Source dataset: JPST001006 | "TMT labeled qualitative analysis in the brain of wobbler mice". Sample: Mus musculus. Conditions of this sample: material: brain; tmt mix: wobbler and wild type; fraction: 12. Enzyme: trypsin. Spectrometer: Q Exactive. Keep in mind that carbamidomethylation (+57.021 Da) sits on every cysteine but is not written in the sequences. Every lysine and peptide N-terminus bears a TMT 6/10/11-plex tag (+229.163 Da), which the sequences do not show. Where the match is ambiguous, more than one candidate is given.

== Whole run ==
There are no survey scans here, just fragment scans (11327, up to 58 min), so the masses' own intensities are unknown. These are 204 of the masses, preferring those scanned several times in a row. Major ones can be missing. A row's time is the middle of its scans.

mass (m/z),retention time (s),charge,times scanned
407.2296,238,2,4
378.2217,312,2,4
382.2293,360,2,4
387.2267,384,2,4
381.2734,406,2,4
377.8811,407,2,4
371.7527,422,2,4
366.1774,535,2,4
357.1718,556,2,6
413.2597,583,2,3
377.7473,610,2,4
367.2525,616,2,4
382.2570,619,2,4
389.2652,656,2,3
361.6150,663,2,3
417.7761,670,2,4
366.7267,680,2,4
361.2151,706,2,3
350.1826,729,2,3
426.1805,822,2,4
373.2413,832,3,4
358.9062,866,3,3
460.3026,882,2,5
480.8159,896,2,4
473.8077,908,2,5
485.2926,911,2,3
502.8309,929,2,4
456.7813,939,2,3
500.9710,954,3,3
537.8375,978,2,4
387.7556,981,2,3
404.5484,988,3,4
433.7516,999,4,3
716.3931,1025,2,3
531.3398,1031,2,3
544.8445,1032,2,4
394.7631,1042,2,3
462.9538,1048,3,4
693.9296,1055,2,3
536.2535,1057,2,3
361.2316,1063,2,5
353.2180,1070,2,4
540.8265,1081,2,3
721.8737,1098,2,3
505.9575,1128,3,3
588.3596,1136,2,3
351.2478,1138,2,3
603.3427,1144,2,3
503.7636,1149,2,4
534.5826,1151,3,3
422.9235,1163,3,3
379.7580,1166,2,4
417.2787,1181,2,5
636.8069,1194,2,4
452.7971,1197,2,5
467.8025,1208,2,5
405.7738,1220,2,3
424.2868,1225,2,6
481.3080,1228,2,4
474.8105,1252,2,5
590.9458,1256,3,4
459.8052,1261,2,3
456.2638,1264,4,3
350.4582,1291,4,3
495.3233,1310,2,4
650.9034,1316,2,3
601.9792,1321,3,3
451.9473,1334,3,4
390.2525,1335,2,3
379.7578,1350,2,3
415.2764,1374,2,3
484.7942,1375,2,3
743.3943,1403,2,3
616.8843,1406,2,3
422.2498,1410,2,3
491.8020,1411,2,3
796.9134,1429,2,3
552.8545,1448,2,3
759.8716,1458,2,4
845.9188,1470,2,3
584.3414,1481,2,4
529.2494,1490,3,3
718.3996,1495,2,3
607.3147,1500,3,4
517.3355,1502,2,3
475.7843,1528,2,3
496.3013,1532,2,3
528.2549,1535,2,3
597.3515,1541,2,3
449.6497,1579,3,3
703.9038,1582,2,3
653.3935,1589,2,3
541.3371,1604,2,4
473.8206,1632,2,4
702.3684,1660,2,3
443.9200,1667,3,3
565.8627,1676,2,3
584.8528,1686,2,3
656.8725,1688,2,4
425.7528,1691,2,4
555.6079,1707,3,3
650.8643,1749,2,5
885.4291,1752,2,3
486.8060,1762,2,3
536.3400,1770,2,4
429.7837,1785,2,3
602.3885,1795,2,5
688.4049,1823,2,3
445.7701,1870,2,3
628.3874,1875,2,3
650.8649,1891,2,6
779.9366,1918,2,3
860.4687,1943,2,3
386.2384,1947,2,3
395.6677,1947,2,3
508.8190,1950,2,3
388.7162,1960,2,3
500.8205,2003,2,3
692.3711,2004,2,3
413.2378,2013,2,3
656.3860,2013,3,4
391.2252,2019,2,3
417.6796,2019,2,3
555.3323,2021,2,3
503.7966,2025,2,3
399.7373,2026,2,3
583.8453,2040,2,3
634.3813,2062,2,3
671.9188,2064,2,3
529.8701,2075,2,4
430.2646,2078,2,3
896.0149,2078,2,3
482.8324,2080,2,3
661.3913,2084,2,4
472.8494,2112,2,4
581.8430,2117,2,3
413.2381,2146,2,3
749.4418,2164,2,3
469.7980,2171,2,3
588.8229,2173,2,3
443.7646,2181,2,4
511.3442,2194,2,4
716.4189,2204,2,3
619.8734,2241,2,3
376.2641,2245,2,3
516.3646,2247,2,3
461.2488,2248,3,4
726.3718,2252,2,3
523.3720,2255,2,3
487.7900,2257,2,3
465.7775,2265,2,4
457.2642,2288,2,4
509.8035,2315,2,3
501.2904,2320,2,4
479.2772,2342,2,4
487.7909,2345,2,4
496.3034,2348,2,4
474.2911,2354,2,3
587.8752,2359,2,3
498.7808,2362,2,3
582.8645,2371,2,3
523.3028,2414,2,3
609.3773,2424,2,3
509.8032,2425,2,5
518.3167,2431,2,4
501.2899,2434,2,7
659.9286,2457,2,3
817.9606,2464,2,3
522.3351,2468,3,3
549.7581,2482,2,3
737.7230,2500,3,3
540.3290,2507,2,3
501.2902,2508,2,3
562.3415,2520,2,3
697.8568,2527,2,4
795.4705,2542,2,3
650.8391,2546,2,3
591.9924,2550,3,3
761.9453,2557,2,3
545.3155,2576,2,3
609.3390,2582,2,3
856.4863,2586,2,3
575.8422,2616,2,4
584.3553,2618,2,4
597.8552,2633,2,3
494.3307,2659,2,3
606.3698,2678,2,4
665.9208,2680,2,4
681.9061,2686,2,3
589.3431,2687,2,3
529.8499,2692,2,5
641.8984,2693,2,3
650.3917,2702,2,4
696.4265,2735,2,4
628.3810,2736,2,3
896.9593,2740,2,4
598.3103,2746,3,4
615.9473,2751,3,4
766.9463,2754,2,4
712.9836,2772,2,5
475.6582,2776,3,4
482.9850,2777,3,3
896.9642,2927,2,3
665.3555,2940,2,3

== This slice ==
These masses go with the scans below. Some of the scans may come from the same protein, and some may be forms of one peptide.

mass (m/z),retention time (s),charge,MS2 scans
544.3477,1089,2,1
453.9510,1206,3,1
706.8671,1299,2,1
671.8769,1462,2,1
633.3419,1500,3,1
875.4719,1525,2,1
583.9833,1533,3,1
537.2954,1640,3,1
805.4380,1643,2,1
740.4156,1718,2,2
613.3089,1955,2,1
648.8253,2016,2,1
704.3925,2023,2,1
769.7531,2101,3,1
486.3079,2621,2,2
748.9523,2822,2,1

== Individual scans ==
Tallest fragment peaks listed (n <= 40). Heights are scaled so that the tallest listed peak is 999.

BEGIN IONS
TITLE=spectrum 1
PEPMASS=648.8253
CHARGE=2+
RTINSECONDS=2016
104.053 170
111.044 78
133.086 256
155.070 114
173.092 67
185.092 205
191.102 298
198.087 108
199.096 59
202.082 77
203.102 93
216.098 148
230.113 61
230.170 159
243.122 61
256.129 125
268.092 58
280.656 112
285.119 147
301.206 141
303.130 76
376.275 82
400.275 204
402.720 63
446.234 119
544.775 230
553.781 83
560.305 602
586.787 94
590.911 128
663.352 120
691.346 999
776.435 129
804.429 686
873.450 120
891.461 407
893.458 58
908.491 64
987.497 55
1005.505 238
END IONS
Fragment matches: 191.102 y2, 301.206 b1, 400.275 b2, 560.305 b3, 691.346 b4, 804.429 b5, 891.461 b6, 1005.505 b7, 173.092 y2-H2O, 873.450 b6-H2O, 987.497 b7-H2O, 663.352 a4, 776.435 a5, 185.092 int(TT-H2O), 198.087 int(NT-H2O), 202.082 int(SN), 203.102 int(TT), 216.098 int(NT), 285.119 int(SNT-H2O), 303.130 int(SNT), 104.053 imm(M), 230.170 whole tag
Peptide matches:
- AVCMLSNTTA	confident, 99%
From: Tubulin alpha-1A chain (Tuba1a, P68369) (or a close relative)

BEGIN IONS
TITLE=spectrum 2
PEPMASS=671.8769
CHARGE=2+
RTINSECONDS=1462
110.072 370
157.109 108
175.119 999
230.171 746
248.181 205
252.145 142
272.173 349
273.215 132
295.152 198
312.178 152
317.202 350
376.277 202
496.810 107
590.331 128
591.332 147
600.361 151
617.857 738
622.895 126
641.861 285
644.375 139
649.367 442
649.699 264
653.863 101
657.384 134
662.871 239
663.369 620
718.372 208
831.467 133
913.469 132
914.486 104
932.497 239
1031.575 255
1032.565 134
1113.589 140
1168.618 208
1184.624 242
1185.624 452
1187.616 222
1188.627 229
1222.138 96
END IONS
Fragment matches: 175.119 y1, 312.178 y2, 913.469 y7, 317.202 b1, 718.372 b4, 831.467 b5, 932.497 b6, 1031.575 b7, 1168.618 b8, 157.109 y1-H2O, 295.152 y2-NH3, 914.486 b6-H2O, 662.871 prec-H2O++, 663.369 prec-NH3++, 110.072 imm(H), 230.171 whole tag
Peptide matches:
- SIQCLTVHR	confident, 99%
From: WD repeat-containing protein 1 (Wdr1, O88342)

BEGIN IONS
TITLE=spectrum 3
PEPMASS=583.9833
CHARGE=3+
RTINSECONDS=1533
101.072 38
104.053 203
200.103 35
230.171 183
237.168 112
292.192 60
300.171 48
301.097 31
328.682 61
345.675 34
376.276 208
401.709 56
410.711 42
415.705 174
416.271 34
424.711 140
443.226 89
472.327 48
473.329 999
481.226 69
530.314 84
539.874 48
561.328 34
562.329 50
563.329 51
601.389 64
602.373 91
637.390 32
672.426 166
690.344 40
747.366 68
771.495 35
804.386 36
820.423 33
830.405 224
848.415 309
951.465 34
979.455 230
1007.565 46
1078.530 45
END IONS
Fragment matches: 376.276 y1, 473.329 y2, 237.168 y2++, 601.389 y3, 672.426 y4, 771.495 y5, 416.271 b2, 530.314 b3, 690.344 b4, 747.366 b5, 848.415 b6, 979.455 b7, 1078.530 b8, 830.405 b6-H2O, 820.423 a6, 951.465 a7, 200.103 int(AQ), 101.072 imm(Q), 104.053 imm(M), 230.171 whole tag
Peptide matches:
- SVNCGTMVAQPK	confident, 99%
From: Septin (Septin7, E9Q1G8)

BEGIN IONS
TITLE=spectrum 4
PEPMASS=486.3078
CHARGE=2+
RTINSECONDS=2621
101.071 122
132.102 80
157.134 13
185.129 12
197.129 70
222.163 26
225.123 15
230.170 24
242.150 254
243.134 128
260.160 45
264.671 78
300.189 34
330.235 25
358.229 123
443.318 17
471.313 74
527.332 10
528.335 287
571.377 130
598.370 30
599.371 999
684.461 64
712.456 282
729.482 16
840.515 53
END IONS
Fragment matches: 132.102 y1, 260.160 y2, 358.229 b1, 471.313 b2, 528.335 b3, 599.371 b4, 712.456 b5, 840.515 b6, 242.150 y2-H2O, 243.134 y2-NH3, 330.235 a1, 443.318 a2, 571.377 a4, 684.461 a5, 157.134 int(AL-CO), 185.129 int(AL), 101.071 imm(Q), 230.170 whole tag
Peptide matches:
- QIGALQL	fairly confident, 90%
From: Glutaredoxin-1 (Glrx, Q9QUH0)

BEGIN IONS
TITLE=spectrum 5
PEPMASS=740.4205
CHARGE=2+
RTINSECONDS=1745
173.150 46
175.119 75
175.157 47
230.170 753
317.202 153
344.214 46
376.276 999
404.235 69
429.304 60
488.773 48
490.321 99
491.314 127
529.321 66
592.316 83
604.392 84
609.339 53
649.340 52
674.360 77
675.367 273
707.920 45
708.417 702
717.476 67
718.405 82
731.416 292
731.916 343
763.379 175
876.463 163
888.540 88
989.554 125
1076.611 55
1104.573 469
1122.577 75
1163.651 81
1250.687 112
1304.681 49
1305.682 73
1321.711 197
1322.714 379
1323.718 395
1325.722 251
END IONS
Fragment matches: 376.276 y1, 604.392 y3, 717.476 y4, 888.540 y6, 1076.611 y8, 1163.651 y9, 317.202 b1, 404.235 b2, 592.316 b4, 649.340 b5, 763.379 b6, 876.463 b7, 989.554 b8, 1104.573 b9, 731.416 prec-H2O++, 731.916 prec-NH3++, 230.170 whole tag
Peptide matches:
- SSSTGNLLDK	confident, 99%
From: BAR/IMD domain-containing adapter protein 2 (Baiap2, Q8BKX1)

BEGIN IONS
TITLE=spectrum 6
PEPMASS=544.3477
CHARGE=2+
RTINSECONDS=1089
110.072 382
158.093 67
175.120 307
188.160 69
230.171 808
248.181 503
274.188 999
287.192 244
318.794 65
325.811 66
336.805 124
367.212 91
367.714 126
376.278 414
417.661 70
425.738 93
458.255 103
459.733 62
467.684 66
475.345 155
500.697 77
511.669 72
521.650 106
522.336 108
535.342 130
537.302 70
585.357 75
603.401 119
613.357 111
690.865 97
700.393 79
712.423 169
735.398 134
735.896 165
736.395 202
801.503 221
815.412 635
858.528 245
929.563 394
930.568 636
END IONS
Fragment matches: 376.278 y1, 475.345 y2, 603.401 y4, 801.503 y6, 287.192 b1, 613.357 b5, 712.423 b6, 585.357 a5, 535.342 prec-H2O++, 230.171 whole tag
Peptide matches:
- GPTGAVK	fairly confident, 90%
From: Overexpressed in colon carcinoma 1 protein homolog (P0C913)

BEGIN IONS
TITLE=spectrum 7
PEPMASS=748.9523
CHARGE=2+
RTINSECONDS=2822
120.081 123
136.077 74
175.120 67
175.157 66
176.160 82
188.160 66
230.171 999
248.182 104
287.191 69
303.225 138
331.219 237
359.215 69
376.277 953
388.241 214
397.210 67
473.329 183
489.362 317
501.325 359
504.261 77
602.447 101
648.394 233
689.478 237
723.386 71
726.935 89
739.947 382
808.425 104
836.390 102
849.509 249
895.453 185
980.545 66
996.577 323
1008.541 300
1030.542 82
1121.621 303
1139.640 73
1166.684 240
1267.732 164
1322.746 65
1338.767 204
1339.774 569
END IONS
Fragment matches: 376.277 y1, 489.362 y2, 602.447 y3, 689.478 y4, 849.509 y5, 996.577 y6, 1166.684 y8, 331.219 b1, 388.241 b2, 501.325 b3, 648.394 b4, 808.425 b5, 895.453 b6, 1008.541 b7, 1121.621 b8, 303.225 a1, 473.329 a3, 980.545 a7, 739.947 prec-H2O++, 120.081 imm(F), 230.171 whole tag
Peptide matches:
- TGLFCSLIK	confident, 99%
From: Diacylglycerol kinase beta (Dgkb, Q6NS52)

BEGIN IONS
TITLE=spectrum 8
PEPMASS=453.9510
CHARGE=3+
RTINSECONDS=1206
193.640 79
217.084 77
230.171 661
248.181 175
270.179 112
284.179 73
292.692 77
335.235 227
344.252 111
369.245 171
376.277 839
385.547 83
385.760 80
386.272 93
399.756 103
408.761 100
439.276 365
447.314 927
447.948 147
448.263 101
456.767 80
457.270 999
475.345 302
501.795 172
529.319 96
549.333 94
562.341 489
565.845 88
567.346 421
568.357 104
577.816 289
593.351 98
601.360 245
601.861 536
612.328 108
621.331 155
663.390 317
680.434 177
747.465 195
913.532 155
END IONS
Fragment matches: 376.277 y1, 447.314 y2, 562.341 y3, 663.390 y4, 386.272 b1, 193.640 b1++, 292.692 b3++, 399.756 b5++, 913.532 b6, 457.270 b6++, 567.346 b3-NH3, 284.179 b3-NH3++, 680.434 b4-NH3, 448.263 b6-H2O++, 447.948 prec-H2O+++, 217.084 int(TD), 230.171 whole tag
Peptide matches:
- RPTLTDAK	confident, 99%
From: Diacylglycerol kinase beta (Dgkb, Q6NS52)

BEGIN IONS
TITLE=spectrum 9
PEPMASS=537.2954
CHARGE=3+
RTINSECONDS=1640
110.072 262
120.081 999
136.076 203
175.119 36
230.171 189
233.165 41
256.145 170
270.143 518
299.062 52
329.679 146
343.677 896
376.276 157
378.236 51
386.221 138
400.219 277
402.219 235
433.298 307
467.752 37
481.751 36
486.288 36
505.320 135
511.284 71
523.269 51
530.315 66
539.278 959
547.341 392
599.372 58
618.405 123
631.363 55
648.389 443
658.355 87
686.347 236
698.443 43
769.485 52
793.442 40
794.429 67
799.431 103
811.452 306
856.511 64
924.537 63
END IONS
Fragment matches: 376.276 y1, 433.298 y2, 547.341 y3, 648.389 y4, 811.452 y5, 924.537 y6, 402.219 b2, 539.278 b3, 270.143 b3++, 686.347 b4, 343.677 b4++, 799.431 b5, 400.219 b5++, 481.751 b6++, 530.315 y3-NH3, 631.363 y4-NH3, 793.442 y5-H2O, 794.429 y5-NH3, 523.269 b7-H2O++, 511.284 a3, 658.355 a4, 110.072 imm(H), 120.081 imm(F), 136.076 imm(Y), 230.171 whole tag
Peptide matches:
- GDHFLYTNGK	confident, 99%
From: WD repeat-containing protein 1 (Wdr1, O88342)
Probably co-isolated: QQLVASHLEK [z=3] - 486.288 b2, 505.320 y2, 599.372 b3, 618.405 y3, 698.443 b4, 856.511 b6

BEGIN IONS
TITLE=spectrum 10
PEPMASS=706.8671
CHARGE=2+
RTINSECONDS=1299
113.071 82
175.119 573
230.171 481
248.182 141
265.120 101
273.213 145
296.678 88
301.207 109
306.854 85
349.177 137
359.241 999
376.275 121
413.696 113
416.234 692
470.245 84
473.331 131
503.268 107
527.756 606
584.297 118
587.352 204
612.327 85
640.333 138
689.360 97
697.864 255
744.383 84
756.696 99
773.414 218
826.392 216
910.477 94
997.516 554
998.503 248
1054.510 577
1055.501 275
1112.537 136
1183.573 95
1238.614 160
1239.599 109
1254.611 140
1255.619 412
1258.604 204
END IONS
Fragment matches: 175.119 y1, 359.241 y3, 587.352 y5, 773.414 y7, 910.477 y8, 997.516 y9, 1112.537 y10, 301.207 b1, 416.234 b2, 503.268 b3, 640.333 b4, 349.177 b5++, 826.392 b6, 413.696 b6++, 470.245 b7++, 1054.510 b8, 527.756 b8++, 584.297 b9++, 1238.614 b10, 273.213 a1, 697.864 prec-H2O++, 230.171 whole tag
Peptide matches:
- ADSHGELDLAR	confident, 99%
From: Acyl-coenzyme A thioesterase 1 (Acot1, O55137) (or a close relative)

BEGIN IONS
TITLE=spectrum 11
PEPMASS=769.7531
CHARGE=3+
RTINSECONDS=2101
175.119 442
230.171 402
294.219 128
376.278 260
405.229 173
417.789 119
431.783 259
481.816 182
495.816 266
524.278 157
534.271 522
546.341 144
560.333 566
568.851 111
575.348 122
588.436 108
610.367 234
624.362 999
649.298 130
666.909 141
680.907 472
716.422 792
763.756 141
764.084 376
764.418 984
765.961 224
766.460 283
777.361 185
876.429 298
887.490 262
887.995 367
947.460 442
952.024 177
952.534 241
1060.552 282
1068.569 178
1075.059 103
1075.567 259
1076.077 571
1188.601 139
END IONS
Fragment matches: 175.119 y1, 405.229 y3, 534.271 y4, 649.298 y5, 777.361 y6, 876.429 y7, 947.460 y8, 1060.552 y9, 1188.601 y10, 294.219 b1++, 431.783 b3++, 495.816 b4++, 560.333 b5++, 624.362 b6++, 680.907 b7++, 716.422 b8++, 765.961 b9++, 887.490 b11++, 952.024 b12++, 763.756 prec-H2O+++, 764.084 prec-NH3+++, 230.171 whole tag, 764.418 prec-NH3+++ isotope, 766.460 b9++ isotope, 887.995 b11++ isotope, 952.534 b12++ isotope
Peptide matches:
- KFQQEQLAVQDEMVR	confident, 99%
From: MICOS complex subunit Mic25 (Chchd6, Q91VN4)

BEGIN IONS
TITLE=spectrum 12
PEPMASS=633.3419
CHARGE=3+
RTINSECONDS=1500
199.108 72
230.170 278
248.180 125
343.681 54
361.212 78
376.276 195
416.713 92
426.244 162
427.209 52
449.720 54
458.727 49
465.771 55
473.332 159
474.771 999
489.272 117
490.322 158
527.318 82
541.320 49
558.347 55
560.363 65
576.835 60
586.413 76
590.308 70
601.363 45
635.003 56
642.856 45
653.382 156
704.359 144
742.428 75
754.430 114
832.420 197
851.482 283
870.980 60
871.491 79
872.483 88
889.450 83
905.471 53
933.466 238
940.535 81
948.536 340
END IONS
Fragment matches: no ion series assigned
Peptide matches: unassigned

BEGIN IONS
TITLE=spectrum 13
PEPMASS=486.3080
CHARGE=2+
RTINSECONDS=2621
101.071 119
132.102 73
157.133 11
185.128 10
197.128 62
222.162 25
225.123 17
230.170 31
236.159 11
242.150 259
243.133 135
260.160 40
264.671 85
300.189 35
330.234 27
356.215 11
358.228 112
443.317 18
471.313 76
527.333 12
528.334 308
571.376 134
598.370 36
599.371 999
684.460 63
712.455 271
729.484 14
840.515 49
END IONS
Same precursor as scan 4 and at about the same time. The peaks in common include that scan's b1, b2, b3, b4, b5, b6, y1 and y2.
Fragment matches: 132.102 y1, 260.160 y2, 358.228 b1, 471.313 b2, 528.334 b3, 599.371 b4, 712.455 b5, 840.515 b6, 242.150 y2-H2O, 243.133 y2-NH3, 356.215 y3-NH3, 330.234 a1, 443.317 a2, 571.376 a4, 684.460 a5, 157.133 int(AL-CO), 185.128 int(AL), 101.071 imm(Q), 230.170 whole tag
Peptide matches:
- QIGALQL	fairly confident, 95%
From: Glutaredoxin-1 (Glrx, Q9QUH0)

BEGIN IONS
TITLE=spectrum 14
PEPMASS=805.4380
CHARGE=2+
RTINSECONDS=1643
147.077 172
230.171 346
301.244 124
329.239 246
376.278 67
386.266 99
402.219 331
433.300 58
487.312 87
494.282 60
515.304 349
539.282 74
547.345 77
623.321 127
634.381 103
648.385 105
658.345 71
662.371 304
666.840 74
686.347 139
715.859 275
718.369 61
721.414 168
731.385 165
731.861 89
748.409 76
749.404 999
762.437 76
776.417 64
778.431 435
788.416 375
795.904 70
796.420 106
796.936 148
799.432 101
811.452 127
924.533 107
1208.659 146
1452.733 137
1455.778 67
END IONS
The same neutral mass as scan 9, in a different charge state and at about the same time. Recurring here: scan 9's b4, b5, y1, y2, y3, y4, y5 and y6.
Fragment matches: 376.278 y1, 433.300 y2, 547.345 y3, 648.385 y4, 811.452 y5, 924.533 y6, 1208.659 y8, 402.219 b2, 539.282 b3, 686.347 b4, 799.432 b5, 796.420 prec-H2O++, 796.936 prec-NH3++, 230.171 whole tag
Peptide matches:
- GDHFLYTNGK	confident, 99%
From: WD repeat-containing protein 1 (Wdr1, O88342)

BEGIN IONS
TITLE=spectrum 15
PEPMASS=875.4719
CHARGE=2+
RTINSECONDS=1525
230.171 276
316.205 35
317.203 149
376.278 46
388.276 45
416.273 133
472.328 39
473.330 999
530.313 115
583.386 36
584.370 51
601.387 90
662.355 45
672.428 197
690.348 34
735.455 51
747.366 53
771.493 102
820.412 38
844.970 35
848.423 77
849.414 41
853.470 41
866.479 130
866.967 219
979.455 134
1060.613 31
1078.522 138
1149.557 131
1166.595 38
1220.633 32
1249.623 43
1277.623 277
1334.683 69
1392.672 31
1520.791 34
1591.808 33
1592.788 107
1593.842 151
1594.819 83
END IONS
The same neutral mass as scan 3, at another charge and at about the same time. The peaks in common include that scan's b6, b7, b8, y1, y2, y3, y4 and y5.
Fragment matches: 376.278 y1, 473.330 y2, 601.387 y3, 672.428 y4, 771.493 y5, 1060.613 y8, 1220.633 y9, 1334.683 y10, 317.203 b1, 416.273 b2, 530.313 b3, 690.348 b4, 747.366 b5, 848.423 b6, 979.455 b7, 1078.522 b8, 1149.557 b9, 1277.623 b10, 584.370 y3-NH3, 388.276 a2, 662.355 a4, 1249.623 a10, 866.479 prec-H2O++, 866.967 prec-NH3++, 230.171 whole tag
Peptide matches:
- SVNCGTMVAQPK	confident, 99%
From: Septin (Septin7, E9Q1G8)

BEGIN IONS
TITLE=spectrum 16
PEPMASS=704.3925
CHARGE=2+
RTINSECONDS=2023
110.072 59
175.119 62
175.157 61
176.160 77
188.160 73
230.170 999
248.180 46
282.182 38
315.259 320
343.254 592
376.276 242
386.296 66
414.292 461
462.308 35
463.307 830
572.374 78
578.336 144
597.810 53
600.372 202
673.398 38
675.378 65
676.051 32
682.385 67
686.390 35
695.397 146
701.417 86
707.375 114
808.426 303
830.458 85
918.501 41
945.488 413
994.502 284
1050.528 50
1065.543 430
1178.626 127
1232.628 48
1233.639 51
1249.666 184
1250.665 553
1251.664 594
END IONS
Fragment matches: 376.276 y1, 463.307 y2, 578.336 y3, 707.375 y4, 808.426 y5, 994.502 y6, 1065.543 y7, 343.254 b1, 414.292 b2, 600.372 b3, 701.417 b4, 830.458 b5, 945.488 b6, 315.259 a1, 386.296 a2, 572.374 a3, 695.397 prec-H2O++, 230.170 whole tag
Peptide matches:
- IAWTEDSK	confident, 99%
From: WD repeat-containing protein 1 (Wdr1, O88342)

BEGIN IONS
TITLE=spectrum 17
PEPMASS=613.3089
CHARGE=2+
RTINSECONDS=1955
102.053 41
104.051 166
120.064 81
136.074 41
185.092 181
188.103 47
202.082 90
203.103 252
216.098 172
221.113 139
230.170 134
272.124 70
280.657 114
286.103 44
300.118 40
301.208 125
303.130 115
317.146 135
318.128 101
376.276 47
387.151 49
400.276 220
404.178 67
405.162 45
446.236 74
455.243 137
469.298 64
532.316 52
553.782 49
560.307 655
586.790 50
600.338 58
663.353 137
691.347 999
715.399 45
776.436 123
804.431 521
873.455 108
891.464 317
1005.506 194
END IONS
Relative to scan 1, the neutral mass is about 71.03 Da lighter. Shared peaks include that scan's b1, b2, b3, b4, b5, b6 and b7.
Fragment matches: 120.064 y1, 221.113 y2, 301.208 b1, 400.276 b2, 560.307 b3, 691.347 b4, 804.431 b5, 891.464 b6, 1005.506 b7, 102.053 y1-H2O, 203.103 y2-H2O, 317.146 y3-H2O, 318.128 y3-NH3, 404.178 y4-H2O, 405.162 y4-NH3, 873.455 b6-H2O, 532.316 a3, 663.353 a4, 776.436 a5, 188.103 int(NT-CO), 202.082 int(SN), 216.098 int(NT), 303.130 int(SNT), 104.051 imm(M), 230.170 whole tag
Peptide matches:
- AVCMLSNTT	confident, 99%
From: Tubulin alpha-1A chain (Tuba1a, P68369) (or a close relative)

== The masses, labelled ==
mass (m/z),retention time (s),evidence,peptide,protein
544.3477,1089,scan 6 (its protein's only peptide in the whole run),GPTGAVK,Overexpressed in colon carcinoma 1 protein homolog (P0C913) (rests on one peptide)
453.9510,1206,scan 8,RPTLTDAK,Dgkb
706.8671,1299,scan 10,ADSHGELDLAR,Acot1 (or a close relative)
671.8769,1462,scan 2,SIQCLTVHR,Wdr1
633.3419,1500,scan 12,not assigned,-
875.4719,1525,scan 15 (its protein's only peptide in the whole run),SVNCGTMVAQPK,Septin7 (rests on one peptide)
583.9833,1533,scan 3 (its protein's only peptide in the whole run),SVNCGTMVAQPK,Septin7 (rests on one peptide)
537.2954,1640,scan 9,GDHFLYTNGK,Wdr1
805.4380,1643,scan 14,GDHFLYTNGK,Wdr1
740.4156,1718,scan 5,SSSTGNLLDK,Baiap2
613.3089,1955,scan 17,AVCMLSNTT,Tuba1a (or a close relative)
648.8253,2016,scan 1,AVCMLSNTTA,Tuba1a (or a close relative)
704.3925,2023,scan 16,IAWTEDSK,Wdr1
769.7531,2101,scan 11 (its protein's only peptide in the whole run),KFQQEQLAVQDEMVR,Chchd6 (rests on one peptide)
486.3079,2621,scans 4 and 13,QIGALQL,Glrx
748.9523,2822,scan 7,TGLFCSLIK,Dgkb

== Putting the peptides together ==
- Scans 1 and 17: 2 peptides of Tubulin alpha-1A chain (Tuba1a, P68369). These scans cover residues 374-383 of its 451 residues. Each could also come from a close relative.
- Scans 2, 9, 14 and 16: 3 peptides of WD repeat-containing protein 1 (Wdr1, O88342). These scans cover residues 29-38, 108-115 and 322-330 of its 606 residues.
- Scans 7 and 8: 2 peptides of Diacylglycerol kinase beta (Dgkb, Q6NS52). These scans cover residues 692-699 and 786-794 of its 802 residues.